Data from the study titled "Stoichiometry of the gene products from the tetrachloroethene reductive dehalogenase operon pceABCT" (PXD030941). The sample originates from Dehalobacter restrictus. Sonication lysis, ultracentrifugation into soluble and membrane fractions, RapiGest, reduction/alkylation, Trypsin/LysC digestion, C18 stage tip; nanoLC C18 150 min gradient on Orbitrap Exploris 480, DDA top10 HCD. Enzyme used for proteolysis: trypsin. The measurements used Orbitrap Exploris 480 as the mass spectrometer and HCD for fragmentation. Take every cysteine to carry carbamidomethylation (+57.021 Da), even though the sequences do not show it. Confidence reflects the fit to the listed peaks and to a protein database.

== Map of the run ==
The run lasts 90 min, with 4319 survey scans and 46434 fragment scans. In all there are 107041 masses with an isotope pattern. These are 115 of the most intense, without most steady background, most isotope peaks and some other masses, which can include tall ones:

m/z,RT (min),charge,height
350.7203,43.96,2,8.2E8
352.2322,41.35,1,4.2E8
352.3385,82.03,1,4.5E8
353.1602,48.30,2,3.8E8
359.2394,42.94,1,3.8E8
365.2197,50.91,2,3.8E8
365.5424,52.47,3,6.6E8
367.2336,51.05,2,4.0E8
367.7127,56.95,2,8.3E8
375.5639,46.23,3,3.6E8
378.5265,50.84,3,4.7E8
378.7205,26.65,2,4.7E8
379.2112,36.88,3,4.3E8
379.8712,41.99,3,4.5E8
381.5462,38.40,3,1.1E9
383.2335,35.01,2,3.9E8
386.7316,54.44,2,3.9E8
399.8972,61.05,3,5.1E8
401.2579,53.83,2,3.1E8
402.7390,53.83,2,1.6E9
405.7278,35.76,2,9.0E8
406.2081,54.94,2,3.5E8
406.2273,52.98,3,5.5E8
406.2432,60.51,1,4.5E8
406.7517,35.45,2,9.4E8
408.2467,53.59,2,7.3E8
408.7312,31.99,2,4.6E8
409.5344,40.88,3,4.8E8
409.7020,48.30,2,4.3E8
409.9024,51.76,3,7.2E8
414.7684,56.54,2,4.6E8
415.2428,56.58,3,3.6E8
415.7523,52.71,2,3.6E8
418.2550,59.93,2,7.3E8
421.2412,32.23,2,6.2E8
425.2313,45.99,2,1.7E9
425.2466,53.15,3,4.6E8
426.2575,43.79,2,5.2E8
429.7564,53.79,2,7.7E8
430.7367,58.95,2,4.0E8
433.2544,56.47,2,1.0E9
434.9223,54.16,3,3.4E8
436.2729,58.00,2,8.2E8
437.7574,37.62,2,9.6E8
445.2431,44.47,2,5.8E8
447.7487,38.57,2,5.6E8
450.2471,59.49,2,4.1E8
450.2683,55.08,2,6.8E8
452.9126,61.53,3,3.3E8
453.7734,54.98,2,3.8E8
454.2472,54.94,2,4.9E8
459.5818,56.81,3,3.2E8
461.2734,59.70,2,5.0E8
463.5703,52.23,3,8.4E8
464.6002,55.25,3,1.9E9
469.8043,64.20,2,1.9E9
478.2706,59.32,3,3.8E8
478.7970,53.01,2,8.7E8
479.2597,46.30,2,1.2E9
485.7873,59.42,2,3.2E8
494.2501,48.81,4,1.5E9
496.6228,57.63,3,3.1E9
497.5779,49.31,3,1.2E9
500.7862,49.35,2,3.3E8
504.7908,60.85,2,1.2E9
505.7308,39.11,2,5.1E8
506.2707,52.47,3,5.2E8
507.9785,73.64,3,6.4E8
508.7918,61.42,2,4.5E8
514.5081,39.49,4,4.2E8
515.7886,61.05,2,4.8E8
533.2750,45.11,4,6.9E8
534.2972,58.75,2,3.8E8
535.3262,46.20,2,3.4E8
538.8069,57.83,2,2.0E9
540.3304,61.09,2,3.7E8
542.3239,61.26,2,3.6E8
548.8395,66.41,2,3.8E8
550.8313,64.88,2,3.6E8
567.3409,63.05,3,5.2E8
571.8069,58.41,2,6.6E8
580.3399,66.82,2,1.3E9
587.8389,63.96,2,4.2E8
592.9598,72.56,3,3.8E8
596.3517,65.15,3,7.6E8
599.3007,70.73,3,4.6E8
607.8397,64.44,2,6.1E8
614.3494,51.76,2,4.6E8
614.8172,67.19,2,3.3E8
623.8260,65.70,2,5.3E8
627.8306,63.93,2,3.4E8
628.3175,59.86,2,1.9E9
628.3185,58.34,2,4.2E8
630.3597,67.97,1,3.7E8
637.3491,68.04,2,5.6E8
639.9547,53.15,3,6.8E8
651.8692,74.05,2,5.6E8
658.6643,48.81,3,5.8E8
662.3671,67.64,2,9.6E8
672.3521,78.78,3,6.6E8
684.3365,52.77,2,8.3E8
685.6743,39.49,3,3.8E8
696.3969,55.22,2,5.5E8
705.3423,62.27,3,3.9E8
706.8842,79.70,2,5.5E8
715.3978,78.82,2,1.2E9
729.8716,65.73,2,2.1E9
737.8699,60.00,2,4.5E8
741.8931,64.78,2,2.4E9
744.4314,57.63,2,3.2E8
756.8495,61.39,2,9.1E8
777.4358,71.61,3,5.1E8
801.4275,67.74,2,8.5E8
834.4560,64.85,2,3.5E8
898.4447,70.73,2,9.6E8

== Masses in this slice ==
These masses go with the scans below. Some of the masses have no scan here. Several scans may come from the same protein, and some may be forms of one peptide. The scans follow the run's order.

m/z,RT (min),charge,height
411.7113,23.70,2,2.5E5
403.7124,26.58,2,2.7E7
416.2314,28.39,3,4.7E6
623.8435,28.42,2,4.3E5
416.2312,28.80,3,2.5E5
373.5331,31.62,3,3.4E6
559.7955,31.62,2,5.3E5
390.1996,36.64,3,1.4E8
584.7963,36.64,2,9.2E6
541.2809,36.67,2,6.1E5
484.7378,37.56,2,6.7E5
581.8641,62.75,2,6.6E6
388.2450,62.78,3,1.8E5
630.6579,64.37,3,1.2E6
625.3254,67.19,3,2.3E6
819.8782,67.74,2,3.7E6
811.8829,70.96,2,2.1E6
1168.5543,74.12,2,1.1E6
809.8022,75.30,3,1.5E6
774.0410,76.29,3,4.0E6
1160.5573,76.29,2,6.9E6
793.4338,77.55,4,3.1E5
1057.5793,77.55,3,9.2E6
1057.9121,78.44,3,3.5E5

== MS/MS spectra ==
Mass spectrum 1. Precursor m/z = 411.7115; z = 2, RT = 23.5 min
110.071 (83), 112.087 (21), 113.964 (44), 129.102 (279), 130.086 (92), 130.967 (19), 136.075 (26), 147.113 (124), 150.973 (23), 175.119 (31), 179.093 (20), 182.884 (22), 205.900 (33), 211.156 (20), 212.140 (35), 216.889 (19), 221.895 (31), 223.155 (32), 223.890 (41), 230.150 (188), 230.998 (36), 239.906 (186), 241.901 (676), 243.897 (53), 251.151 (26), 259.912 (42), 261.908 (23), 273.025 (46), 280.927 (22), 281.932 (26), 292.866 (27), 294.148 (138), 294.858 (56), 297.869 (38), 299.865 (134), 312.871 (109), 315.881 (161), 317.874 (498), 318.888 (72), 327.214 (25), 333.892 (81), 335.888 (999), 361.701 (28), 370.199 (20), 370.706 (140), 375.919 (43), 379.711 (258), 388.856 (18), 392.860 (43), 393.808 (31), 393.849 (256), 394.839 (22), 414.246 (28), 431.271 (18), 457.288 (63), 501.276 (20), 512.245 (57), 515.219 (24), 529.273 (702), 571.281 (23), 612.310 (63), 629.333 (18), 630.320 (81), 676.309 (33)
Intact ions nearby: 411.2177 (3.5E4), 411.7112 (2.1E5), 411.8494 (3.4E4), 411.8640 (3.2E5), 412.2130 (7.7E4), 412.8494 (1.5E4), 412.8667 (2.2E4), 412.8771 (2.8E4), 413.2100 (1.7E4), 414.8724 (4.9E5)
Top candidate: RVASDM(ox)K - 98%
From: DUF1015 family protein (GQ588_01345, A0A857DFU2)
Annotated peaks: 112.087 -> immonium R-NH3, 129.102 -> y1-H2O, 130.086 -> y1-NH3, 147.113 -> y1, 230.150 -> y2-CH4SO, 294.148 -> y2, 327.214 -> b3, 379.711 -> precursor-CH4SO++, 414.246 -> b4, 501.276 -> a5, 512.245 -> b5-NH3, 529.273 -> b5, 612.310 -> b6-CH4SO, 676.309 -> b6

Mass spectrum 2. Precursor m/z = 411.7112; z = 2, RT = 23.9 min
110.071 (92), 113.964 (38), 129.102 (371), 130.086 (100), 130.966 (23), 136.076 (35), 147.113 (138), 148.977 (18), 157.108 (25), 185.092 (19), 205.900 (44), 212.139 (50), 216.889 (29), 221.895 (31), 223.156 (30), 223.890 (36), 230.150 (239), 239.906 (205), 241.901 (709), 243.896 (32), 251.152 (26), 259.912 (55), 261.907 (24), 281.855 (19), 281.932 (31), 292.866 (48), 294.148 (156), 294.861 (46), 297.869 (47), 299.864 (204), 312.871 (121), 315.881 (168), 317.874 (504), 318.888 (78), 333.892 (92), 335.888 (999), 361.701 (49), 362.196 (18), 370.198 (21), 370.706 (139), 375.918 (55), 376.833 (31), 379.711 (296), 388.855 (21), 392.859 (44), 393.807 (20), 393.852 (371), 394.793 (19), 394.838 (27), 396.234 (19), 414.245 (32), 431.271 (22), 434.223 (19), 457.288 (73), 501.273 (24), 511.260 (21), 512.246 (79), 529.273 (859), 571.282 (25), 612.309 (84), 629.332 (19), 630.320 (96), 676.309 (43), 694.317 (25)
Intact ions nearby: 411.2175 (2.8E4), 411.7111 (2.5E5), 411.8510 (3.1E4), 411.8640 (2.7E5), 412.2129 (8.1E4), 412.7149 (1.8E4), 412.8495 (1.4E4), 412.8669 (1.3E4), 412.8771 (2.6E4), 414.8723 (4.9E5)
Same precursor as scan 1 and at about the same time. The peaks in common include that scan's b4, b5, b6, y1 and y2.
Top candidate: RVASDM(ox)K - 99%
From: DUF1015 family protein (GQ588_01345, A0A857DFU2)
Annotated peaks: 129.102 -> y1-H2O, 130.086 -> y1-NH3, 147.113 -> y1, 230.150 -> y2-CH4SO, 294.148 -> y2, 379.711 -> precursor-CH4SO++, 396.234 -> b4-H2O, 414.245 -> b4, 511.260 -> b5-H2O, 512.246 -> b5-NH3, 529.273 -> b5, 612.309 -> b6-CH4SO, 676.309 -> b6

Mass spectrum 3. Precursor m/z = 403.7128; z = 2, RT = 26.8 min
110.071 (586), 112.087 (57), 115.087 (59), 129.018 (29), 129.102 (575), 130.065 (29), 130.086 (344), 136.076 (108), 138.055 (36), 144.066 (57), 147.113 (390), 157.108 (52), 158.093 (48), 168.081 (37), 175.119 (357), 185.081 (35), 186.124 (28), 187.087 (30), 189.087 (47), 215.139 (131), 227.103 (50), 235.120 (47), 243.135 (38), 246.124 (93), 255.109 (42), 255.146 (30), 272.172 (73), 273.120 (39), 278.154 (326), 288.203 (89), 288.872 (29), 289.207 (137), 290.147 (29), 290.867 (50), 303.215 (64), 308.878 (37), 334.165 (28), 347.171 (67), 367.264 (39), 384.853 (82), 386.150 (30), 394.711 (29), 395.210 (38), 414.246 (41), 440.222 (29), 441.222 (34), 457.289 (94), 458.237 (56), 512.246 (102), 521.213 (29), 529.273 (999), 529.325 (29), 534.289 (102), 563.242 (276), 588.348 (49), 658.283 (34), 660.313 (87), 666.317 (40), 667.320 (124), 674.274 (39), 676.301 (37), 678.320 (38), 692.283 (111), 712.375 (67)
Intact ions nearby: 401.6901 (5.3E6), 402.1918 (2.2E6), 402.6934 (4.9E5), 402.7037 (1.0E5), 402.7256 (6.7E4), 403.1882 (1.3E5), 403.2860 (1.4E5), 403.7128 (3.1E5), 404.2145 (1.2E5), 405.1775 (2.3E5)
Against scan 2, the neutral mass is about 16.00 Da lighter. Recurring here: that scan's b4, b5 and y1. Shifted by that mass: scan 2's b6 to 660.313, y2 to 278.154.
Top candidate: RVASDMK - 80%
From: DUF1015 family protein (GQ588_01345, A0A857DFU2), if the peptide is right
Annotated peaks: 112.087 -> immonium R-NH3, 129.102 -> y1-H2O, 130.086 -> y1-NH3, 147.113 -> y1, 278.154 -> y2, 394.711 -> precursor-H2O++, 414.246 -> b4, 512.246 -> b5-NH3, 529.273 -> b5, 660.313 -> b6

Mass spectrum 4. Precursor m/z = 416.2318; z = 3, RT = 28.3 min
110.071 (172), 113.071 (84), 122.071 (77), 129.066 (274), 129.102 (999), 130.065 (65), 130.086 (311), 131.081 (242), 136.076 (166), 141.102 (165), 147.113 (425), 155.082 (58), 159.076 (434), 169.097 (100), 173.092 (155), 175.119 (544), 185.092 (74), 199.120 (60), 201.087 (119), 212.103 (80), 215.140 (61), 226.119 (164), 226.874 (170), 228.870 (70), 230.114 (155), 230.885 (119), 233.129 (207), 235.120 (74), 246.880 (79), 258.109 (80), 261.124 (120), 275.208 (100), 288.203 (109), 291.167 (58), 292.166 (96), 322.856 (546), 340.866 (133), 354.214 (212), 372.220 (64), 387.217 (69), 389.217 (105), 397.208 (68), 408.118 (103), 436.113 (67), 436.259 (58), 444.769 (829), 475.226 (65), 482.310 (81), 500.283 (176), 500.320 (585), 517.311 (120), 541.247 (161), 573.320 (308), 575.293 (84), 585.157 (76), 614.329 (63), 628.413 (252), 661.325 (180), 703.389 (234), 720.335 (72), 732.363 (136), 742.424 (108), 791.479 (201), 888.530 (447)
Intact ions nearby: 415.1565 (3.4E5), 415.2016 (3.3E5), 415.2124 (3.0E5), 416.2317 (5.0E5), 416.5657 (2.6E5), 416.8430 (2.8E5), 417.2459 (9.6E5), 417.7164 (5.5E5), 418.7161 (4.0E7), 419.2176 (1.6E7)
Top candidate: TGAEPYKPQKK - 99%
From: DUF1015 family protein (GQ588_01345, A0A857DFU2)
Annotated peaks: 129.066 -> internal GA, 129.102 -> y1-H2O, 130.086 -> y1-NH3, 131.081 -> a2, 136.076 -> immonium Y, 147.113 -> y1, 159.076 -> b2, 173.092 -> internal AE-CO, 201.087 -> internal AE, 212.103 -> b3-H2O, 226.119 -> internal PQ, 230.114 -> b3, 233.129 -> internal PY-CO, 258.109 -> internal GAE, 261.124 -> internal PY, 275.208 -> y2, 292.166 -> internal YK, 354.214 -> internal KPQ, 389.217 -> internal PYK, 436.259 -> y7-NH3++, 444.769 -> y7++, 482.310 -> y4-H2O, 500.283 -> y8-H2O++, 500.320 -> y4, 573.320 -> y10++, 614.329 -> internal PYKPQ, 628.413 -> y5, 742.424 -> internal PYKPQK, 791.479 -> y6, 888.530 -> y7

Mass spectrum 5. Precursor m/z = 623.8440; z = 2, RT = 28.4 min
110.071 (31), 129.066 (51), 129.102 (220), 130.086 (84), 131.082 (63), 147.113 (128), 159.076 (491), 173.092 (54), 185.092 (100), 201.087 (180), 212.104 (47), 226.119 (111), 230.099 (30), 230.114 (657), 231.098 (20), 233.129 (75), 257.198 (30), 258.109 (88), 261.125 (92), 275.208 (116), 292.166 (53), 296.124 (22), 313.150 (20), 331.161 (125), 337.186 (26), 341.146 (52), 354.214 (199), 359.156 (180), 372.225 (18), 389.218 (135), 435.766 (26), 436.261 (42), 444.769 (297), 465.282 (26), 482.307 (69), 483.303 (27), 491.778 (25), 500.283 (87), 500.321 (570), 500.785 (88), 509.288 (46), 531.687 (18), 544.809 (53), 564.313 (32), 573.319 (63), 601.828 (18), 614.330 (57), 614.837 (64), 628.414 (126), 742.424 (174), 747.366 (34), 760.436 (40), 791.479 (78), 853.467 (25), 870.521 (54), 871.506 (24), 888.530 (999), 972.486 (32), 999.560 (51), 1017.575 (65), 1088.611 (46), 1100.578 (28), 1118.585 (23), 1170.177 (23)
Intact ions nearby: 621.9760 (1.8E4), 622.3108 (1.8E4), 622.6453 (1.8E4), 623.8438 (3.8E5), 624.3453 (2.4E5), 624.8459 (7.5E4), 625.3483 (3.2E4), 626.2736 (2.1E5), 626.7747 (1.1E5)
The same neutral mass as scan 4, in a different charge state and at about the same time. The peaks in common include that scan's y1, y2, y4, y5, y6, y7, y7++ and y10++.
Top candidate: TGAEPYKPQKK - 99%
From: DUF1015 family protein (GQ588_01345, A0A857DFU2)
Annotated peaks: 129.066 -> internal GA, 129.102 -> y1-H2O, 130.086 -> y1-NH3, 131.082 -> a2, 147.113 -> y1, 159.076 -> b2, 173.092 -> internal AE-CO, 201.087 -> internal AE, 212.104 -> b3-H2O, 226.119 -> internal PQ, 230.114 -> b3, 233.129 -> internal PY-CO, 257.198 -> y2-H2O, 258.109 -> internal GAE, 261.125 -> internal PY, 275.208 -> y2, 292.166 -> internal YK, 331.161 -> a4, 341.146 -> b4-H2O, 354.214 -> internal KPQ, 359.156 -> b4, 389.218 -> internal PYK, 444.769 -> y7++, 482.307 -> y4-H2O, 500.283 -> y8-H2O++, 500.321 -> y4, 500.785 -> y8-H2O++ isotope, 509.288 -> y8++, 544.809 -> y9++, 564.313 -> y10-H2O++, 573.319 -> y10++, 614.330 -> internal PYKPQ, 614.837 -> precursor-H2O++, 628.414 -> y5, 742.424 -> internal PYKPQK, 747.366 -> b7, 791.479 -> y6, 871.506 -> y7-NH3, 888.530 -> y7, 972.486 -> b9, 999.560 -> y8-H2O, 1017.575 -> y8, 1088.611 -> y9, 1100.578 -> b10

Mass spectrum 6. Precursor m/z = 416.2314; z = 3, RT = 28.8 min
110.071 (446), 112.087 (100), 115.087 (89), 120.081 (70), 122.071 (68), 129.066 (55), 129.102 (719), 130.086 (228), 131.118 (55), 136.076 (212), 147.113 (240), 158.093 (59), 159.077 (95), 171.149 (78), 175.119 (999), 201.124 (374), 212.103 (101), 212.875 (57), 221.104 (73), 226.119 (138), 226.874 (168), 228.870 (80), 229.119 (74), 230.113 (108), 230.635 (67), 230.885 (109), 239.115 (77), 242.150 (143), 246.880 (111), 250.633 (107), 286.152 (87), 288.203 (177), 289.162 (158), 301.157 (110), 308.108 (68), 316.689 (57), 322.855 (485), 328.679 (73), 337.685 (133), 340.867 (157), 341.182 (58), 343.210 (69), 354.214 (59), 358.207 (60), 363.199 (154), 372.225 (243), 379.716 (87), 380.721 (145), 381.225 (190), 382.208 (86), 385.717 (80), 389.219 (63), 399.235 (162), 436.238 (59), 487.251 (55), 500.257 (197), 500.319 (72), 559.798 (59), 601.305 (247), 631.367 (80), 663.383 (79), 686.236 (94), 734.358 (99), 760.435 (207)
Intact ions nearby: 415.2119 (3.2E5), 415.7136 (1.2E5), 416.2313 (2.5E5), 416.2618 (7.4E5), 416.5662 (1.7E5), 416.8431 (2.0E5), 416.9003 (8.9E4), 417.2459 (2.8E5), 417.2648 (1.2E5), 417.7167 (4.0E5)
Top candidate: KTGAEPYKPQK - 99%
From: DUF1015 family protein (GQ588_01345, A0A857DFU2)
Annotated peaks: 129.102 -> y1-H2O, 130.086 -> y1-NH3, 136.076 -> immonium Y, 147.113 -> y1, 212.103 -> internal TGA-H2O, 230.113 -> internal TGA, 242.150 -> y4-NH3++, 341.182 -> b4-NH3, 354.214 -> y3-H2O, 358.207 -> b4, 372.225 -> y3, 380.721 -> y6++, 389.219 -> internal PYK, 436.238 -> y7-H2O++, 487.251 -> b5, 500.319 -> y4, 559.798 -> y10++, 663.383 -> y5, 760.435 -> y6

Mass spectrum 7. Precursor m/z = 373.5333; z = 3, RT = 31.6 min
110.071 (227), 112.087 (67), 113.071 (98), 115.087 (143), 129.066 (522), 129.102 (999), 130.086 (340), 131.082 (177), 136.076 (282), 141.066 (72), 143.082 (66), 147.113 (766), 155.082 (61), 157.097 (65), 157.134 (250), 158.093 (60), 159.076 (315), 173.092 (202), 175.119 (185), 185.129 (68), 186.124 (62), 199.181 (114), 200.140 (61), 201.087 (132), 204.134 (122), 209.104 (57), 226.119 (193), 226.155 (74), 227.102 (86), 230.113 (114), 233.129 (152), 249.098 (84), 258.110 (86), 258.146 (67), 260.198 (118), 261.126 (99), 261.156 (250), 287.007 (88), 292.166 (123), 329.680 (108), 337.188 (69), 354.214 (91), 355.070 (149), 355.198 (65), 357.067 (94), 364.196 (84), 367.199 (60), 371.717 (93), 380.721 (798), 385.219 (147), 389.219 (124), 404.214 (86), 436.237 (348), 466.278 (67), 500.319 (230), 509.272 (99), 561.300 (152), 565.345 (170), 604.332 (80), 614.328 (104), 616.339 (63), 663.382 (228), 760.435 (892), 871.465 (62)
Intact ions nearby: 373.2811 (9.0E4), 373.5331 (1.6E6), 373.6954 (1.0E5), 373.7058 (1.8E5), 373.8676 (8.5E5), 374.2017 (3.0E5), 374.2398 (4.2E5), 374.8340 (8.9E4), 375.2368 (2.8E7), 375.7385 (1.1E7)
Against scan 6, this peptide measures about 128.09 Da lighter. Shared peaks include that scan's y1, y4, y5, y6 and y6++. Moved by the same mass: scan 6's b4 to 230.113 (b3 here).
Top candidate: TGAEPYKPQK - 99%
From: DUF1015 family protein (GQ588_01345, A0A857DFU2)
Annotated peaks: 129.066 -> internal GA, 129.102 -> y1-H2O, 130.086 -> y1-NH3, 131.082 -> a2, 136.076 -> immonium Y, 141.066 -> b2-H2O, 147.113 -> y1, 159.076 -> b2, 173.092 -> internal AE-CO, 201.087 -> internal AE, 226.119 -> internal PQ, 226.155 -> internal KP, 227.102 -> internal EP, 230.113 -> b3, 233.129 -> internal PY-CO, 258.110 -> internal GAE, 258.146 -> y2-NH3, 261.126 -> internal PY, 292.166 -> internal YK, 354.214 -> y3-H2O, 355.198 -> y3-NH3, 380.721 -> y6++, 389.219 -> internal PYK, 436.237 -> y7-H2O++, 500.319 -> y4, 509.272 -> y9++, 614.328 -> internal PYKPQ, 663.382 -> y5, 760.435 -> y6, 871.465 -> y7-H2O

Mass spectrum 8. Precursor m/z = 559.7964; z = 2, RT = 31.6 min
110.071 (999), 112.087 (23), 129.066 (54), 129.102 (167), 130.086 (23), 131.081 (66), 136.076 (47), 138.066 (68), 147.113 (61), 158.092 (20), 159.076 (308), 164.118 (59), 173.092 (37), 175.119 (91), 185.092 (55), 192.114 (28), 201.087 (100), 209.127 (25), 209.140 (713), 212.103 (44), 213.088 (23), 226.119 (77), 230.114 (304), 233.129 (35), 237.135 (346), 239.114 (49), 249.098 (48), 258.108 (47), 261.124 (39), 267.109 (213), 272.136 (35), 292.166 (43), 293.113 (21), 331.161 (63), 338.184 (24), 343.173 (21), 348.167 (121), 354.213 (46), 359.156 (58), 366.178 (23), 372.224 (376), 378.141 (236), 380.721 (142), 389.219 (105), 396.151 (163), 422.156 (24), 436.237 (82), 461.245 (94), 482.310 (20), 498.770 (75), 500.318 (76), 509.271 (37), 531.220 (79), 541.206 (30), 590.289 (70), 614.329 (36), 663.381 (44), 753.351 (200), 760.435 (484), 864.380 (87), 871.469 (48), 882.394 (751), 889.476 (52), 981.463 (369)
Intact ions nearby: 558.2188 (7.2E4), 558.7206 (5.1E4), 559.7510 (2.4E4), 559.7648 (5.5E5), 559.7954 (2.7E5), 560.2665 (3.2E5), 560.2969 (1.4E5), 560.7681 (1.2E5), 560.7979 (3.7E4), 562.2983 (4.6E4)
The same neutral mass as scan 7, at another charge and at about the same time. Recurring here: scan 7's b2, b3, y1, y4, y5, y6, y6++ and y9++.
Top candidate: TGAEPYKPQK - 99%
From: DUF1015 family protein (GQ588_01345, A0A857DFU2)
Annotated peaks: 129.102 -> y1-H2O, 130.086 -> y1-NH3, 131.081 -> a2, 136.076 -> immonium Y, 147.113 -> y1, 159.076 -> b2, 212.103 -> b3-H2O, 230.114 -> b3, 258.108 -> internal GAE, 331.161 -> a4, 354.213 -> y3-H2O, 359.156 -> b4, 372.224 -> y3, 380.721 -> y6++, 389.219 -> internal PYK, 436.237 -> y7-H2O++, 482.310 -> y4-H2O, 500.318 -> y4, 509.271 -> y9++, 614.329 -> internal PYKPQ, 663.381 -> y5, 760.435 -> y6, 871.469 -> y7-H2O, 889.476 -> y7

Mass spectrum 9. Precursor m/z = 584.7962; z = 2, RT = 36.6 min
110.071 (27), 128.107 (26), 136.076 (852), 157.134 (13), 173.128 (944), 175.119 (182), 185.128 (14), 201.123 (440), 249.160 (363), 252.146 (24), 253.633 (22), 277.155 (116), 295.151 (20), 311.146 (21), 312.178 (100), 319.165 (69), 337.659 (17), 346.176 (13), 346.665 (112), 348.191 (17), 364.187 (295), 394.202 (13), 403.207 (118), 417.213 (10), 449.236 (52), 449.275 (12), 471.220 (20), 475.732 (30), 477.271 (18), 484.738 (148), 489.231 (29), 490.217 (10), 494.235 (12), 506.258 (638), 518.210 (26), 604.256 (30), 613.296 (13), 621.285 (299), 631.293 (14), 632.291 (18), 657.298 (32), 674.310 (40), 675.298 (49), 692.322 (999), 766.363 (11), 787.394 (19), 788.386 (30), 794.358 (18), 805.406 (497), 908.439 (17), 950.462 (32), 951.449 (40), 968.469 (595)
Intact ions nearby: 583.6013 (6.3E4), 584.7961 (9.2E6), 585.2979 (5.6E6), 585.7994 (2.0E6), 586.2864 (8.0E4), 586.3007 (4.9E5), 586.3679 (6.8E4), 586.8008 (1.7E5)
Top candidate: SIYIADGHHR - 99%
From: DUF1015 family protein (GQ588_01345, A0A857DFU2)
Annotated peaks: 110.071 -> immonium H, 136.076 -> immonium Y, 157.134 -> internal IA-CO, 173.128 -> a2, 175.119 -> y1, 185.128 -> internal IA, 201.123 -> b2, 249.160 -> internal IY-CO, 277.155 -> internal IY, 295.151 -> y2-NH3, 311.146 -> y5++, 312.178 -> y2, 337.659 -> y6-H2O++, 346.176 -> b3-H2O, 346.665 -> y6++, 348.191 -> internal YIA, 364.187 -> b3, 394.202 -> y7-H2O++, 403.207 -> y7++, 449.236 -> y3, 449.275 -> a4, 475.732 -> y8-H2O++, 477.271 -> b4, 484.738 -> y8++, 489.231 -> y4-NH3, 506.258 -> y4, 604.256 -> y5-NH3, 621.285 -> y5, 674.310 -> y6-H2O, 675.298 -> y6-NH3, 692.322 -> y6, 787.394 -> y7-H2O, 788.386 -> y7-NH3, 805.406 -> y7, 950.462 -> y8-H2O, 951.449 -> y8-NH3, 968.469 -> y8

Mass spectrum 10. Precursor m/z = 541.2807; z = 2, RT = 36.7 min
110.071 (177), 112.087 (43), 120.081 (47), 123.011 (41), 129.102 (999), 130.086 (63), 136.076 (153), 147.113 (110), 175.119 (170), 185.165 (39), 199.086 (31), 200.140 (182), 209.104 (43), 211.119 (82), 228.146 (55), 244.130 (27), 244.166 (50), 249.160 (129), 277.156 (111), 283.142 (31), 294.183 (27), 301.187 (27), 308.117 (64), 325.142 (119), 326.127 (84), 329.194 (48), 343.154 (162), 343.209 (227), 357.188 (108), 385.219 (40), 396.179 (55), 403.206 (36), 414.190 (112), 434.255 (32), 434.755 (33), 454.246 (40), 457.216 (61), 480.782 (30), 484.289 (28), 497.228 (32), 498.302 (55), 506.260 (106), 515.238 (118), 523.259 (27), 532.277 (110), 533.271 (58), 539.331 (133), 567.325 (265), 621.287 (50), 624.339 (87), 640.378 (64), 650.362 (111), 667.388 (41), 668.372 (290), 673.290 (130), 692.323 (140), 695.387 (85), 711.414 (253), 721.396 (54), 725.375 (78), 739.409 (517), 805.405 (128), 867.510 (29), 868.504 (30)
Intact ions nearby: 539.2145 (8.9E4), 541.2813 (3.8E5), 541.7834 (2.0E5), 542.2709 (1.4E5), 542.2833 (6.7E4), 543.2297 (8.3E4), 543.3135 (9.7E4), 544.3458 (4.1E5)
Against scan 9, this peptide measures about 87.03 Da lighter. The peaks in common include that scan's y1, y4, y5, y6, y7 and y7++. Moved by the same mass: that scan's b3 to 277.156 (b2 here).
Top candidate: IYIADGHHR - 85%
From: DUF1015 family protein (GQ588_01345, A0A857DFU2)
Annotated peaks: 110.071 -> immonium H, 112.087 -> immonium R-NH3, 136.076 -> immonium Y, 175.119 -> y1, 249.160 -> a2, 277.156 -> b2, 403.206 -> y7++, 506.260 -> y4, 532.277 -> precursor-H2O++, 621.287 -> y5, 692.323 -> y6, 805.405 -> y7

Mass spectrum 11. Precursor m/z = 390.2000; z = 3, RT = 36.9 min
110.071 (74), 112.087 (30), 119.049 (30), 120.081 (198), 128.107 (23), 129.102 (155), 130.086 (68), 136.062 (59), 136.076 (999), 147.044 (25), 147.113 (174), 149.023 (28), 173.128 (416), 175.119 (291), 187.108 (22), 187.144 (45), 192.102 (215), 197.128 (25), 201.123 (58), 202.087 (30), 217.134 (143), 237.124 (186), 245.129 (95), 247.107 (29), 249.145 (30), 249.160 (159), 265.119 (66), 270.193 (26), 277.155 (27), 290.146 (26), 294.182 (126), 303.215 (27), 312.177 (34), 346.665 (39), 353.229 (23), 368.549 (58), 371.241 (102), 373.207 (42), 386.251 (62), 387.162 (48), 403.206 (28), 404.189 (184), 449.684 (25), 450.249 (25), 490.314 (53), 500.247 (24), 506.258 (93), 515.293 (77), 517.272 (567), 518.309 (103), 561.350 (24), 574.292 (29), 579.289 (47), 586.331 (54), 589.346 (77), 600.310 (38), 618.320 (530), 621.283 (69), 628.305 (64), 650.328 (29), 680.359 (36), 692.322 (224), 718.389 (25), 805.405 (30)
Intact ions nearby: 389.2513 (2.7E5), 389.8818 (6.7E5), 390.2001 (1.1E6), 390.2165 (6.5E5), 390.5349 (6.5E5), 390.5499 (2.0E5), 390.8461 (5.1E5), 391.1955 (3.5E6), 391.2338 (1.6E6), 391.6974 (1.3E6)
Same neutral mass as scan 9, in a different charge state and at about the same time. The peaks in common include scan 9's y1, y2, y4, y5, y6, y6++, y7 and y7++.
Top candidate: SIYIADGHHR - 99%
From: DUF1015 family protein (GQ588_01345, A0A857DFU2)
Annotated peaks: 110.071 -> immonium H, 112.087 -> immonium R-NH3, 136.076 -> immonium Y, 173.128 -> a2, 175.119 -> y1, 201.123 -> b2, 312.177 -> y2, 346.665 -> y6++, 403.206 -> y7++, 506.258 -> y4, 621.283 -> y5, 692.322 -> y6, 805.405 -> y7
Looks chimeric with: RITFAEM(ox)KR, 3+, precursor 389.88. Ions: 270.193 -> b2, 303.215 -> y2, 371.241 -> b3, 450.249 -> y3, 518.309 -> b4, 579.289 -> y4, 589.346 -> b5, 650.328 -> y5, 718.389 -> b6

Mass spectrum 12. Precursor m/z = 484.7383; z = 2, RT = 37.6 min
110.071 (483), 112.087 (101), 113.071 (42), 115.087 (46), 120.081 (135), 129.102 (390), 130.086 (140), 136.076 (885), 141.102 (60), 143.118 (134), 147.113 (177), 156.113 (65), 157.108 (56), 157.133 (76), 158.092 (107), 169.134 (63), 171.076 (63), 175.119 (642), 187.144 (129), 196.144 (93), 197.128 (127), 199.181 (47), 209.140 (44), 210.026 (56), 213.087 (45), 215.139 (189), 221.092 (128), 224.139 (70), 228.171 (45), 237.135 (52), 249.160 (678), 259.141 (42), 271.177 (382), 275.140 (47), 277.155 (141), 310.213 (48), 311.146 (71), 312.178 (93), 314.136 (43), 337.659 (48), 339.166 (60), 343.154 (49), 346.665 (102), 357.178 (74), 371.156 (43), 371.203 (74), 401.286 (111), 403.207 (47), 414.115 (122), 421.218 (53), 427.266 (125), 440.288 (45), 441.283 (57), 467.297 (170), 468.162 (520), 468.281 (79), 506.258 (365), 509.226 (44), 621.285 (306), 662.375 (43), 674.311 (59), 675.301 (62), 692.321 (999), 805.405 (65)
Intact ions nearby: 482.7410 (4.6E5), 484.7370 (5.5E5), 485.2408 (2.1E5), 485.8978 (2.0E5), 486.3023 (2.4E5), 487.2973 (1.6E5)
Against scan 10, the neutral mass is about 113.08 Da lighter. Recurring here: scan 10's y1, y4, y5, y6, y7 and y7++.
Top candidate: YIADGHHR - 99%
From: DUF1015 family protein (GQ588_01345, A0A857DFU2)
Annotated peaks: 110.071 -> immonium H, 112.087 -> immonium R-NH3, 136.076 -> immonium Y, 157.108 -> y1-H2O, 158.092 -> y1-NH3, 175.119 -> y1, 249.160 -> a2, 259.141 -> b2-H2O, 277.155 -> b2, 311.146 -> y5++, 312.178 -> y2, 337.659 -> y6-H2O++, 346.665 -> y6++, 357.178 -> internal IADG, 403.207 -> y7++, 506.258 -> y4, 621.285 -> y5, 674.311 -> y6-H2O, 675.301 -> y6-NH3, 692.321 -> y6, 805.405 -> y7

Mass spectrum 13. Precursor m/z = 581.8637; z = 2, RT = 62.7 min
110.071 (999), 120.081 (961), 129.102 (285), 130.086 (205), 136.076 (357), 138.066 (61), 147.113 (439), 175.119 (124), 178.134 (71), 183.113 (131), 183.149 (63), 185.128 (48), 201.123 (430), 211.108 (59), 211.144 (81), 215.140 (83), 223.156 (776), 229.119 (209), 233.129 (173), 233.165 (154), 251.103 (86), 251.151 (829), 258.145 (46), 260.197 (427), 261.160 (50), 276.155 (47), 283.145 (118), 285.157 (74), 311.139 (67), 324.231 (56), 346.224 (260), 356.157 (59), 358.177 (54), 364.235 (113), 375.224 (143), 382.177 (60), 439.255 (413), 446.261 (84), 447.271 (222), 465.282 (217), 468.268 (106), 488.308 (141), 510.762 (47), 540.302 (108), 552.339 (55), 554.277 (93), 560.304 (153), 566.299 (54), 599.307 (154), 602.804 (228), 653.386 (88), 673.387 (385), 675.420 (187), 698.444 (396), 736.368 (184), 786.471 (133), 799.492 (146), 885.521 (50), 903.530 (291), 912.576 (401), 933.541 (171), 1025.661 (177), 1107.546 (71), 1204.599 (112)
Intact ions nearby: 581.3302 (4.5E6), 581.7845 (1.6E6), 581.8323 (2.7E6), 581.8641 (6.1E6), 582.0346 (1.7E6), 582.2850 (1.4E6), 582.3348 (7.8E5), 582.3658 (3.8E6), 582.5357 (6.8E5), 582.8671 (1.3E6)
Top candidate: HLLTPILDIK - 99%
From: DUF1015 family protein (GQ588_01345, A0A857DFU2)
Annotated peaks: 110.071 -> immonium H, 129.102 -> y1-H2O, 130.086 -> y1-NH3, 147.113 -> y1, 183.149 -> internal PI-CO, 201.123 -> internal LD-CO, 211.144 -> internal PI, 215.140 -> internal LT, 223.156 -> a2, 229.119 -> internal LD, 251.151 -> b2, 260.197 -> y2, 324.231 -> internal PIL, 346.224 -> b3-H2O, 364.235 -> b3, 375.224 -> y3, 439.255 -> internal PILD, 447.271 -> b4-H2O, 465.282 -> b4, 488.308 -> y4, 552.339 -> internal PILDI, 675.420 -> b6, 698.444 -> y6, 799.492 -> y7, 885.521 -> b8-H2O, 903.530 -> b8, 912.576 -> y8, 1025.661 -> y9

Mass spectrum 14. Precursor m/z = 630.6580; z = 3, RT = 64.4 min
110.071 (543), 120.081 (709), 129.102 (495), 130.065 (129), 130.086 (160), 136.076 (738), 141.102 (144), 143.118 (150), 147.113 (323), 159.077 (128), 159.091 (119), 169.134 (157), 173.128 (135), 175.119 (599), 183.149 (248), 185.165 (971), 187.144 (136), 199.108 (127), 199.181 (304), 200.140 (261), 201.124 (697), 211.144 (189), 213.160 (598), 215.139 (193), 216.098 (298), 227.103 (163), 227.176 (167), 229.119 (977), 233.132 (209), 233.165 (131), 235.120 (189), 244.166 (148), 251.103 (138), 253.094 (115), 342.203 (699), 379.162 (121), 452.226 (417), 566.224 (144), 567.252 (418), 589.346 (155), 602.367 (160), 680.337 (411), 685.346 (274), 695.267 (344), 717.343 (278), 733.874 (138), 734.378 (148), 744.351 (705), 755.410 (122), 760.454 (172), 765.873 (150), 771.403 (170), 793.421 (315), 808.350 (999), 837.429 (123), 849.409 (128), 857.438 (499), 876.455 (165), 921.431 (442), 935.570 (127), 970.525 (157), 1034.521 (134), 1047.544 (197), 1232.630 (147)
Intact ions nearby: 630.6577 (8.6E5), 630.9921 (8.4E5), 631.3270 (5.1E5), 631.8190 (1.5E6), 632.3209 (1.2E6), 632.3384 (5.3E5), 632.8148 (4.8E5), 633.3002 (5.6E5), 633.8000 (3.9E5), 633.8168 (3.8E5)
Top candidate: VLFPHDQLM(ox)ILDYNR - 99%
From: DUF1015 family protein (GQ588_01345, A0A857DFU2)
Annotated peaks: 110.071 -> immonium H, 120.081 -> immonium F, 136.076 -> immonium Y, 175.119 -> y1, 185.165 -> a2, 213.160 -> b2, 342.203 -> internal ILD, 452.226 -> y3, 567.252 -> y4, 680.337 -> y5, 685.346 -> y11-CH4SO++, 717.343 -> y11++, 733.874 -> y12-CH4SO++, 734.378 -> y12-CH4SO++ isotope, 765.873 -> y12++, 793.421 -> y6, 837.429 -> b7, 876.455 -> y7-CH4SO, 1232.630 -> y10-CH4SO

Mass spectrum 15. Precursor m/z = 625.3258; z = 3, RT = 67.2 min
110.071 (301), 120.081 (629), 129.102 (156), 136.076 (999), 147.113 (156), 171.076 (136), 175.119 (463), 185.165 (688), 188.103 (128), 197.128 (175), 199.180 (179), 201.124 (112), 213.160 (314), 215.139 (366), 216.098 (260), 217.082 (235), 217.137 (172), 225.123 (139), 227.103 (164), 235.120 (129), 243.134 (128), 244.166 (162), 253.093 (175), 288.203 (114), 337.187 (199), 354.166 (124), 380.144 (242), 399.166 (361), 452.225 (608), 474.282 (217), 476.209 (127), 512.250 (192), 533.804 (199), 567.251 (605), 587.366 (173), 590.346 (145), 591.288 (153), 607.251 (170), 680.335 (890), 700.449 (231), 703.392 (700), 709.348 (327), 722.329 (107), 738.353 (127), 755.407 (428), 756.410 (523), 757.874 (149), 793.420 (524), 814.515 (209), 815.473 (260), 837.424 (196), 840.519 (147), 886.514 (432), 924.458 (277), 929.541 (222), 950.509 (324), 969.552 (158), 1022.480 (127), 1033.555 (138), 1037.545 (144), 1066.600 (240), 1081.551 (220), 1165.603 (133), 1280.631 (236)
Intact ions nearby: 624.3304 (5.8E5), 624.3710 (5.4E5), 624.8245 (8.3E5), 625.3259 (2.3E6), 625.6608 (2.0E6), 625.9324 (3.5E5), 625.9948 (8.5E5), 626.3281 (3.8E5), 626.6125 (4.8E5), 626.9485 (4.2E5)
Compared with scan 14, the neutral mass is about 16.00 Da lighter. Shared peaks include scan 14's b2, b7, y1, y3, y4, y5 and y6. Moved by the same mass, divided by the ion's charge: that scan's y11++ to 709.348, y12++ to 757.874.
Top candidate: VLFPHDQLMILDYNR - 99%
From: DUF1015 family protein (GQ588_01345, A0A857DFU2)
Annotated peaks: 110.071 -> immonium H, 120.081 -> immonium F, 136.076 -> immonium Y, 175.119 -> y1, 185.165 -> a2, 213.160 -> b2, 235.120 -> internal PH, 253.093 -> internal HD, 452.225 -> y3, 567.251 -> y4, 591.288 -> internal PHDQL, 680.335 -> y5, 709.348 -> y11++, 722.329 -> internal PHDQLM, 757.874 -> y12++, 793.420 -> y6, 837.424 -> b7, 924.458 -> y7, 950.509 -> b8, 1037.545 -> y8, 1081.551 -> b9, 1165.603 -> y9, 1280.631 -> y10

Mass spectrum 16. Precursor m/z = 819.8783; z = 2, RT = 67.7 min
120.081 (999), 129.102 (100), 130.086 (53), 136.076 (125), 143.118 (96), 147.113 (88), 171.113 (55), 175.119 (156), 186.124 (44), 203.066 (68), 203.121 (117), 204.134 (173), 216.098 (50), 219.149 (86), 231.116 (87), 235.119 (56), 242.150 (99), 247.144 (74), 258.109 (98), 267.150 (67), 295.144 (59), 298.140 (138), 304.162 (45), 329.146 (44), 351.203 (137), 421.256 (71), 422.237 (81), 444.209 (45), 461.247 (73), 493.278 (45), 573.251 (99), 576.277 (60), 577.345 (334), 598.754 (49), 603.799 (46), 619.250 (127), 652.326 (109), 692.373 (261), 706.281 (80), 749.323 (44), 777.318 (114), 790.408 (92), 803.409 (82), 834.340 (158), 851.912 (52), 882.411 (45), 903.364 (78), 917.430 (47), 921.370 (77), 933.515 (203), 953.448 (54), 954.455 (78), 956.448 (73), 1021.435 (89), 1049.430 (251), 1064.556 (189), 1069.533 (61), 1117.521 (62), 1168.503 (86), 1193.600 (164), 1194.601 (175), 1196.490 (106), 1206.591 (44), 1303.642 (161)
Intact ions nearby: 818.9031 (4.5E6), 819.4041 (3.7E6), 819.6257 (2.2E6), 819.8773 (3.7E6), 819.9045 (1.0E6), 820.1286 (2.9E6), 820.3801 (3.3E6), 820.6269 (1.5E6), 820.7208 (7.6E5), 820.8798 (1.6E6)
Top candidate: AVFGM(ox)YLEESWYK - 90%
From: DUF1015 family protein (GQ588_01345, A0A857DFU2)
Annotated peaks: 120.081 -> immonium F, 129.102 -> y1-H2O, 130.086 -> y1-NH3, 136.076 -> immonium Y, 143.118 -> a2, 147.113 -> y1, 171.113 -> b2, 954.455 -> y7, 1117.521 -> y8

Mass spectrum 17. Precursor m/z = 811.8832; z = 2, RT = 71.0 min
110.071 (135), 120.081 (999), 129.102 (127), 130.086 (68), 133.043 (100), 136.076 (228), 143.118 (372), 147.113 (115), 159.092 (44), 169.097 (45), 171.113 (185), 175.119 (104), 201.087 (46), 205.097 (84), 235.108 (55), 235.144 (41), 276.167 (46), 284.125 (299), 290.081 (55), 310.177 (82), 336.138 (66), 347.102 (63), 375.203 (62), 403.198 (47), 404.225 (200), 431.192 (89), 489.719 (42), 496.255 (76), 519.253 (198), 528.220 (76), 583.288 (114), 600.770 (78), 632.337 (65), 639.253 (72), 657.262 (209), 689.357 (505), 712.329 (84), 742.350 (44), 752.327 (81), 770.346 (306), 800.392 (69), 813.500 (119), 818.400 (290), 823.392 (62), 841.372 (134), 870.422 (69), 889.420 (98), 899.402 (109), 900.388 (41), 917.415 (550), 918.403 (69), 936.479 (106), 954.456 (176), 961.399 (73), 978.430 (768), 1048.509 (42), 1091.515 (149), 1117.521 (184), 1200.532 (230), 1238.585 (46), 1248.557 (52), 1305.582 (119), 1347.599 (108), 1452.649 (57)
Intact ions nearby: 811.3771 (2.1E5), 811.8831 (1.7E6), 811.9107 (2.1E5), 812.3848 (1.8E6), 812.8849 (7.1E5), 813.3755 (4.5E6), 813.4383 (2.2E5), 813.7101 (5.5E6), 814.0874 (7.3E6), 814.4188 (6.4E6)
Relative to scan 16, the neutral mass is about 15.99 Da lighter. Shared peaks include that scan's b2, y1, y7 and y8.
Top candidate: AVFGMYLEESWYK - 99%
From: DUF1015 family protein (GQ588_01345, A0A857DFU2)
Annotated peaks: 120.081 -> immonium F, 129.102 -> y1-H2O, 130.086 -> y1-NH3, 136.076 -> immonium Y, 143.118 -> a2, 147.113 -> y1, 159.092 -> immonium W, 171.113 -> b2, 310.177 -> y2, 336.138 -> internal FGM, 375.203 -> b4, 496.255 -> y3, 583.288 -> y4, 712.329 -> y5, 841.372 -> y6, 954.456 -> y7, 1117.521 -> y8, 1248.557 -> y9, 1305.582 -> y10, 1452.649 -> y11

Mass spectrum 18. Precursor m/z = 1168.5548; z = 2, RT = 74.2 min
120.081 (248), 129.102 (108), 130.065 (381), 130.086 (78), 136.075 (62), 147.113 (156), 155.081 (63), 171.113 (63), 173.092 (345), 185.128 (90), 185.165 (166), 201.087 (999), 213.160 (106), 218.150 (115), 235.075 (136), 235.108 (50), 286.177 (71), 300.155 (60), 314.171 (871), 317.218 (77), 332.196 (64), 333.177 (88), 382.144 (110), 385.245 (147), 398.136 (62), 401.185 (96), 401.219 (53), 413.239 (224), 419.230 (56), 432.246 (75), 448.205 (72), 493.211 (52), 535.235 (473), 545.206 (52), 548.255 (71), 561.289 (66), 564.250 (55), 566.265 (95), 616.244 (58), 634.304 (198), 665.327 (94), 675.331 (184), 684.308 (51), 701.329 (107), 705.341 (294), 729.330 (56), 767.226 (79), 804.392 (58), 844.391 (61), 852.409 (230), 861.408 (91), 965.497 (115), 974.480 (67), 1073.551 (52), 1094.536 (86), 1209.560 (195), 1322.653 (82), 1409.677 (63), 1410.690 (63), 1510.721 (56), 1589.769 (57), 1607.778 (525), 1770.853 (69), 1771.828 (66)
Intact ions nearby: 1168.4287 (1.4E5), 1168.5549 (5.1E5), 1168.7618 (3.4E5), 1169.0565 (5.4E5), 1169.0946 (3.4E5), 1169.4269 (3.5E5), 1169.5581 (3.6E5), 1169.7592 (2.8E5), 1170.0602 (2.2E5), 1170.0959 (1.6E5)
Top candidate: LAFSM(ox)YPTSIDELFAVSDADK - 99%
From: DUF1015 family protein (GQ588_01345, A0A857DFU2)
Annotated peaks: 120.081 -> immonium F, 129.102 -> y1-H2O, 130.086 -> y1-NH3, 136.075 -> immonium Y, 147.113 -> y1, 171.113 -> internal AV, 185.128 -> b2, 235.075 -> internal SM(ox), 235.108 -> internal FS, 332.196 -> b3, 333.177 -> y3, 382.144 -> internal FSM(ox), 398.136 -> internal SM(ox)Y, 401.219 -> b4-H2O, 419.230 -> b4, 448.205 -> y4, 535.235 -> y5, 545.206 -> internal FSM(ox)Y, 548.255 -> b5-H2O, 566.265 -> b5, 634.304 -> y6, 665.327 -> b6-CH4SO, 701.329 -> a6, 705.341 -> y7, 729.330 -> b6, 804.392 -> y15++, 852.409 -> y8, 965.497 -> y9, 1094.536 -> y10, 1209.560 -> y11, 1322.653 -> y12, 1409.677 -> y13, 1410.690 -> y13 isotope, 1510.721 -> y14, 1589.769 -> y15-H2O, 1607.778 -> y15, 1770.853 -> y16

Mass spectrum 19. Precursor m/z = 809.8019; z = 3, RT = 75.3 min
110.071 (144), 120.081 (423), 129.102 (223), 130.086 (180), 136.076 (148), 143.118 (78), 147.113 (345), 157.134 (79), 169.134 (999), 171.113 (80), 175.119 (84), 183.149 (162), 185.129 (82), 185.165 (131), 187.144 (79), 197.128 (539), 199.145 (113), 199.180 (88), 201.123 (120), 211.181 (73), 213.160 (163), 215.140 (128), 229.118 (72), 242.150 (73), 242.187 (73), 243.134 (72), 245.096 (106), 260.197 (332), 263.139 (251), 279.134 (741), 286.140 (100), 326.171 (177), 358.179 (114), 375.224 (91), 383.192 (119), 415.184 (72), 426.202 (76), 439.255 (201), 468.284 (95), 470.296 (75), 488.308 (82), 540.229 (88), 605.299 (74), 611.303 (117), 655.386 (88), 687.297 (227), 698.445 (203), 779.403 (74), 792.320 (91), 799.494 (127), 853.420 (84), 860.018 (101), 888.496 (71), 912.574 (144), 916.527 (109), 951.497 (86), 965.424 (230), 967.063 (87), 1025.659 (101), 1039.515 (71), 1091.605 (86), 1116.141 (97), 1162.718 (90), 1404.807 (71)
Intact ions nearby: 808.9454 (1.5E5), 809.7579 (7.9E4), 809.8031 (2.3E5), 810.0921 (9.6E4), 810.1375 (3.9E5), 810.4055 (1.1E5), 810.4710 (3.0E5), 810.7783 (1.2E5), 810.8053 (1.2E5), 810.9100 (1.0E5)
Compared with scan 13, the neutral mass is about 1264.67 Da heavier. Recurring here: that scan's y1, y2, y3, y4, y6, y7, y8 and y9.
Top candidate: PVEGLDVSLLQNHLLTPILDIK - 99%
From: DUF1015 family protein (GQ588_01345, A0A857DFU2)
Annotated peaks: 110.071 -> immonium H, 129.102 -> y1-H2O, 130.086 -> y1-NH3, 143.118 -> internal GL-CO, 147.113 -> y1, 169.134 -> a2, 171.113 -> internal GL, 187.144 -> internal LT-CO, 197.128 -> b2, 201.123 -> internal SL, 215.140 -> internal LT, 229.118 -> internal VE, 242.150 -> internal LQ, 242.187 -> y2-H2O, 260.197 -> y2, 286.140 -> internal VEG, 326.171 -> b3, 375.224 -> y3, 383.192 -> b4, 415.184 -> internal EGLD, 439.255 -> internal PILD, 470.296 -> y4-H2O, 488.308 -> y4, 611.303 -> b6, 698.445 -> y6, 799.494 -> y7, 912.574 -> y8, 1025.659 -> y9, 1116.141 -> y20++, 1162.718 -> y10

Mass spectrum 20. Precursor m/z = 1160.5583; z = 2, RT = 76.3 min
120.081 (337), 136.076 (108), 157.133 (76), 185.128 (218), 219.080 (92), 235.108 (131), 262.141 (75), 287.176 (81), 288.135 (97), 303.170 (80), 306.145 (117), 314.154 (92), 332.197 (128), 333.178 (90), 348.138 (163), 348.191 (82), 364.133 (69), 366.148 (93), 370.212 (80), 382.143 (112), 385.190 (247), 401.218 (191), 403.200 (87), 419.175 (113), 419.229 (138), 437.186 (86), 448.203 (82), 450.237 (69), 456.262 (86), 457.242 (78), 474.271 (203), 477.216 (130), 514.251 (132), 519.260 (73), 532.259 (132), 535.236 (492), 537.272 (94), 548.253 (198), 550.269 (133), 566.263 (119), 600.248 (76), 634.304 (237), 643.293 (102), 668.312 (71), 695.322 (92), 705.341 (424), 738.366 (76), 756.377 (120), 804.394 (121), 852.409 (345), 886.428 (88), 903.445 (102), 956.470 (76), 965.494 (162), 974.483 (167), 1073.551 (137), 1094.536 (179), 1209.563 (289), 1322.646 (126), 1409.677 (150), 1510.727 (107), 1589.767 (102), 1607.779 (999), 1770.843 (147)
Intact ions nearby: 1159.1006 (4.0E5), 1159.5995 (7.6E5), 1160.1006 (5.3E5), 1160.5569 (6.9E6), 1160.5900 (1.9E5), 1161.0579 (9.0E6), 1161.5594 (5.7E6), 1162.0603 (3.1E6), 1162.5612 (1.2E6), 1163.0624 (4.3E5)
Relative to scan 18, the neutral mass is about 15.99 Da lighter. The peaks in common include that scan's y10, y11, y12, y13, y14, y15, y15++ and y16. Moved by the same mass: that scan's b5 to 550.269.
Top candidate: LAFSMYPTSIDELFAVSDADK - 99%
From: DUF1015 family protein (GQ588_01345, A0A857DFU2)
Annotated peaks: 120.081 -> immonium F, 136.076 -> immonium Y, 157.133 -> a2, 185.128 -> b2, 219.080 -> internal SM, 235.108 -> internal FS, 262.141 -> y2, 288.135 -> internal AFS-H2O, 306.145 -> internal AFS, 332.197 -> b3, 333.178 -> y3, 348.138 -> internal FSM-H2O, 364.133 -> internal SMY-H2O, 366.148 -> internal FSM, 382.143 -> internal SMY, 401.218 -> b4-H2O, 419.229 -> b4, 437.186 -> internal AFSM, 448.203 -> y4, 514.251 -> internal PTSID, 532.259 -> b5-H2O, 535.236 -> y5, 550.269 -> b5, 634.304 -> y6, 643.293 -> internal PTSIDE, 695.322 -> b6-H2O, 705.341 -> y7, 804.394 -> y15++, 852.409 -> y8, 965.494 -> y9, 1094.536 -> y10, 1209.563 -> y11, 1322.646 -> y12, 1409.677 -> y13, 1510.727 -> y14, 1589.767 -> y15-H2O, 1607.779 -> y15, 1770.843 -> y16

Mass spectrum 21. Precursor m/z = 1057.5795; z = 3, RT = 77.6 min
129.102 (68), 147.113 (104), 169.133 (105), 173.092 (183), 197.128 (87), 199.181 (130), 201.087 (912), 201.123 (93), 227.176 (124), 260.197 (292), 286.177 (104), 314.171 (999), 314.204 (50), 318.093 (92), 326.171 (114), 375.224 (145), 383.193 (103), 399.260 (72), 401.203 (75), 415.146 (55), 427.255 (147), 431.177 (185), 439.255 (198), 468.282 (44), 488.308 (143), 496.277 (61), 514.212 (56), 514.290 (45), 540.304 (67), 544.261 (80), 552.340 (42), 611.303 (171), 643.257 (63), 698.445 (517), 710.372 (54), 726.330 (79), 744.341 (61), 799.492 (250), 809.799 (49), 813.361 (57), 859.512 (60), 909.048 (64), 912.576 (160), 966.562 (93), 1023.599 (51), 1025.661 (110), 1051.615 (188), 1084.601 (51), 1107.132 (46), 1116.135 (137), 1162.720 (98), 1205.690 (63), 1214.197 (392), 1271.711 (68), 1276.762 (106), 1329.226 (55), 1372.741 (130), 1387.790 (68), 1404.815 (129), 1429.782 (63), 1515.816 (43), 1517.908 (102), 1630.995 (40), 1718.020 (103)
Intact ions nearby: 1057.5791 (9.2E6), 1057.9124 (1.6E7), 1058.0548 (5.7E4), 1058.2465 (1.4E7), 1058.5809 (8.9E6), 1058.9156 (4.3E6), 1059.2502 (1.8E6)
Relative to scan 19, the neutral mass is about 743.33 Da heavier. The peaks in common include that scan's y3, y4, y6, y7, y8, y9, y10 and y20++.
Top candidate: AEILSDDPVEGLDVSLLQNHLLTPILDIK - 99%
From: DUF1015 family protein (GQ588_01345, A0A857DFU2)
Annotated peaks: 129.102 -> y1-H2O, 147.113 -> y1, 169.133 -> internal PV-CO, 173.092 -> a2, 197.128 -> internal PV, 199.181 -> internal IL-CO, 201.087 -> b2, 201.123 -> internal LS, 227.176 -> internal IL, 260.197 -> y2, 286.177 -> a3, 314.171 -> b3, 318.093 -> internal SDD, 326.171 -> internal PVE, 375.224 -> y3, 383.193 -> internal PVEG, 399.260 -> a4, 415.146 -> internal SDDP, 427.255 -> b4, 431.177 -> internal LSDD, 439.255 -> internal PILD, 488.308 -> y4, 496.277 -> b5-H2O, 514.290 -> b5, 552.340 -> internal PILDI, 611.303 -> b6-H2O, 698.445 -> y6, 726.330 -> b7-H2O, 744.341 -> b7, 799.492 -> y7, 859.512 -> y15++, 909.048 -> y16++, 912.576 -> y8, 966.562 -> y17++, 1025.661 -> y9, 1051.615 -> y19++, 1107.132 -> y20-H2O++, 1116.135 -> y20++, 1162.720 -> y10, 1205.690 -> y22-NH3++, 1214.197 -> y22++, 1271.711 -> y23++, 1276.762 -> y11, 1329.226 -> y24++, 1372.741 -> y25++, 1387.790 -> y12-NH3, 1404.815 -> y12, 1517.908 -> y13, 1630.995 -> y14, 1718.020 -> y15

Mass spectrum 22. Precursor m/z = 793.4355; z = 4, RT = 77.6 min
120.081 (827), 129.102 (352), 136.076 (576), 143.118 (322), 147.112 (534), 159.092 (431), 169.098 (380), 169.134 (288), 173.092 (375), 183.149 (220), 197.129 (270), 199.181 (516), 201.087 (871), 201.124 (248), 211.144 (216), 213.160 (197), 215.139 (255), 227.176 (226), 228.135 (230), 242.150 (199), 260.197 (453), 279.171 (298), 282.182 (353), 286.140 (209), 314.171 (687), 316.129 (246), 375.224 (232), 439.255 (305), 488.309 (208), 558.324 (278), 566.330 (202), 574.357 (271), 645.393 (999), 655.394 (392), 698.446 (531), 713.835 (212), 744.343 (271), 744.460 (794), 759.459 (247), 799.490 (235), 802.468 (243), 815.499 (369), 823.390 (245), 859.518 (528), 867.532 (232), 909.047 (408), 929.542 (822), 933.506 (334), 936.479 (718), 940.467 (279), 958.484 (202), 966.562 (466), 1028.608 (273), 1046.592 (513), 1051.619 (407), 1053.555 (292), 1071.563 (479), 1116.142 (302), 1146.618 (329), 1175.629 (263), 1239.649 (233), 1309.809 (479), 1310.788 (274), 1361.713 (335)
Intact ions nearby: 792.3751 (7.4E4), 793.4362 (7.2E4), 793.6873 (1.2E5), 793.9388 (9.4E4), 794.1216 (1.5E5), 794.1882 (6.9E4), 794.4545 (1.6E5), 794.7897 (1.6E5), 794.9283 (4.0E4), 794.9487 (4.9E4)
The same neutral mass as scan 21, at another charge and at about the same time. Recurring here: scan 21's y4, y6, y7, y15++, y16++, y17++, y19++ and y20++.
Top candidate: AEILSDDPVEGLDVSLLQNHLLTPILDIK - 99%
From: DUF1015 family protein (GQ588_01345, A0A857DFU2)
Annotated peaks: 129.102 -> y1-H2O, 147.112 -> y1, 173.092 -> a2, 201.087 -> b2, 260.197 -> y2, 286.140 -> internal VEG, 314.171 -> b3, 375.224 -> y3, 439.255 -> internal PILD, 488.309 -> y4, 698.446 -> y6, 744.343 -> b7, 759.459 -> y13++, 799.490 -> y7, 823.390 -> b8-H2O, 859.518 -> y15++, 909.047 -> y16++, 940.467 -> b9, 966.562 -> y17++, 1051.619 -> y19++, 1116.142 -> y20++
Looks chimeric with: GLSGSLSEVQIPALVNAVASLQVK, 3+, precursor 794.12. Ions: 574.357 -> y5, 645.393 -> y6, 744.460 -> y7, 815.499 -> y8, 929.542 -> y9, 958.484 -> b10, 1028.608 -> y10, 1071.563 -> b11

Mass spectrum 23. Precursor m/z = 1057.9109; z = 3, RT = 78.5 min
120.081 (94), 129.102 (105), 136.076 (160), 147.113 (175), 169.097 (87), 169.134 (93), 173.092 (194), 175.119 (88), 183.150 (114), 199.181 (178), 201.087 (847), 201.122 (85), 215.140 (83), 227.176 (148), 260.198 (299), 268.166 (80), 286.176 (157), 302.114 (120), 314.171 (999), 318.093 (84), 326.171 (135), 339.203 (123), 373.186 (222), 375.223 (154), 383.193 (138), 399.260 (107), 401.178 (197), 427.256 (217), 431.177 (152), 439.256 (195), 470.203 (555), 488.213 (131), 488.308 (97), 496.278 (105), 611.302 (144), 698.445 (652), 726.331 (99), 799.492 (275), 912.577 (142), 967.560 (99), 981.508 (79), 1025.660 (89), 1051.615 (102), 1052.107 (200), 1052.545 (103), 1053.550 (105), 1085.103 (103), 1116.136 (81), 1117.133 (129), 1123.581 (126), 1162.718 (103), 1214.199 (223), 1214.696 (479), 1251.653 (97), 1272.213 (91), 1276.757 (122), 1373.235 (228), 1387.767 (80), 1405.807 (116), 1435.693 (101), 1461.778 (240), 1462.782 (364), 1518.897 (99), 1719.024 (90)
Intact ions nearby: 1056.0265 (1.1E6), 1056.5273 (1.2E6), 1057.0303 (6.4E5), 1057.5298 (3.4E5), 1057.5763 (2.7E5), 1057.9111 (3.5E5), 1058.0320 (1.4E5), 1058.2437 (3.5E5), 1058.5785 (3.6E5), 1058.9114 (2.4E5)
Compared with scan 21, the neutral mass is about 0.99 Da heavier. The peaks in common include scan 21's y3, y4, y6, y7, y8, y9, y10 and y11. Moved by the same mass, divided by the ion's charge: scan 21's y12 to 1405.807, y13 to 1518.897, y15 to 1719.024, y19++ to 1052.107, y22++ to 1214.696.
Top candidate: AEILSDDPVEGLDVSLLQ(deam)NHLLTPILDIK - 90%; alternatively AEILSDDPVEGLDVSLLQN(deam)HLLTPILDIK - 10%
From: DUF1015 family protein (GQ588_01345, A0A857DFU2)
Annotated peaks, assuming the first: 129.102 -> y1-H2O, 147.113 -> y1, 173.092 -> a2, 199.181 -> internal IL-CO, 201.087 -> b2, 201.122 -> internal LS, 215.140 -> internal LT, 227.176 -> internal IL, 260.198 -> y2, 286.176 -> a3, 314.171 -> b3, 318.093 -> internal SDD, 326.171 -> internal PVE, 375.223 -> y3, 383.193 -> internal PVEG, 399.260 -> a4, 427.256 -> b4, 431.177 -> internal LSDD, 439.256 -> internal PILD, 488.308 -> y4, 496.278 -> b5-H2O, 611.302 -> b6-H2O, 698.445 -> y6, 726.331 -> b7-H2O, 799.492 -> y7, 912.577 -> y8, 1025.660 -> y9, 1052.107 -> y19++, 1162.718 -> y10, 1214.696 -> y22++, 1272.213 -> y23++, 1276.757 -> y11, 1373.235 -> y25++, 1405.807 -> y12, 1435.693 -> b14-H2O, 1518.897 -> y13, 1719.024 -> y15

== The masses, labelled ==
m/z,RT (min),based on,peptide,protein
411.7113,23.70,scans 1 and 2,RVASDM(ox)K,DUF1015 family protein (A0A857DFU2)
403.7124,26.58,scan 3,RVASDMK (uncertain),"DUF1015 family protein (A0A857DFU2), if the peptide is right"
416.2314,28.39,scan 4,TGAEPYKPQKK,DUF1015 family protein (A0A857DFU2)
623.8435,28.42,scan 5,TGAEPYKPQKK,DUF1015 family protein (A0A857DFU2)
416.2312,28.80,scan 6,KTGAEPYKPQK,DUF1015 family protein (A0A857DFU2)
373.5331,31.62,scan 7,TGAEPYKPQK,DUF1015 family protein (A0A857DFU2)
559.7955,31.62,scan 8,TGAEPYKPQK,DUF1015 family protein (A0A857DFU2)
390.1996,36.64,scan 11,SIYIADGHHR,DUF1015 family protein (A0A857DFU2)
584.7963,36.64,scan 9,SIYIADGHHR,DUF1015 family protein (A0A857DFU2)
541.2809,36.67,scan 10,IYIADGHHR,DUF1015 family protein (A0A857DFU2)
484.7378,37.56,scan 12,YIADGHHR,DUF1015 family protein (A0A857DFU2)
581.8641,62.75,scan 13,HLLTPILDIK,DUF1015 family protein (A0A857DFU2)
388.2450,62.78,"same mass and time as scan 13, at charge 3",HLLTPILDIK,DUF1015 family protein (A0A857DFU2)
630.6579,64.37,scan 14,VLFPHDQLM(ox)ILDYNR,DUF1015 family protein (A0A857DFU2)
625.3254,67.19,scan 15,VLFPHDQLMILDYNR,DUF1015 family protein (A0A857DFU2)
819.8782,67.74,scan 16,AVFGM(ox)YLEESWYK,DUF1015 family protein (A0A857DFU2)
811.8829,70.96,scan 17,AVFGMYLEESWYK,DUF1015 family protein (A0A857DFU2)
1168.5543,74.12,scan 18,LAFSM(ox)YPTSIDELFAVSDADK,DUF1015 family protein (A0A857DFU2)
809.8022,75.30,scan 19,PVEGLDVSLLQNHLLTPILDIK,DUF1015 family protein (A0A857DFU2)
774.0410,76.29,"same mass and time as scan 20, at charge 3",LAFSMYPTSIDELFAVSDADK,DUF1015 family protein (A0A857DFU2)
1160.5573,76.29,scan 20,LAFSMYPTSIDELFAVSDADK,DUF1015 family protein (A0A857DFU2)
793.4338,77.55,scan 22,AEILSDDPVEGLDVSLLQNHLLTPILDIK,DUF1015 family protein (A0A857DFU2)
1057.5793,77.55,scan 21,AEILSDDPVEGLDVSLLQNHLLTPILDIK,DUF1015 family protein (A0A857DFU2)
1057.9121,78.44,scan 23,AEILSDDPVEGLDVSLLQ(deam)NHLLTPILDIK (site uncertain),DUF1015 family protein (A0A857DFU2)

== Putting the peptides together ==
- Scans 1, 2, 4, 5, 6, 7, 8, 9, 10, 11, 12, 13, 14, 15, 16, 17, 18, 19, 20, 21, 22 and 23: 13 peptides of DUF1015 family protein (GQ588_01345, A0A857DFU2). These scans cover residues 204-213, 243-257, 282-306, 311-339 and 362-389 of its 412 residues. Scan 3 may belong here too.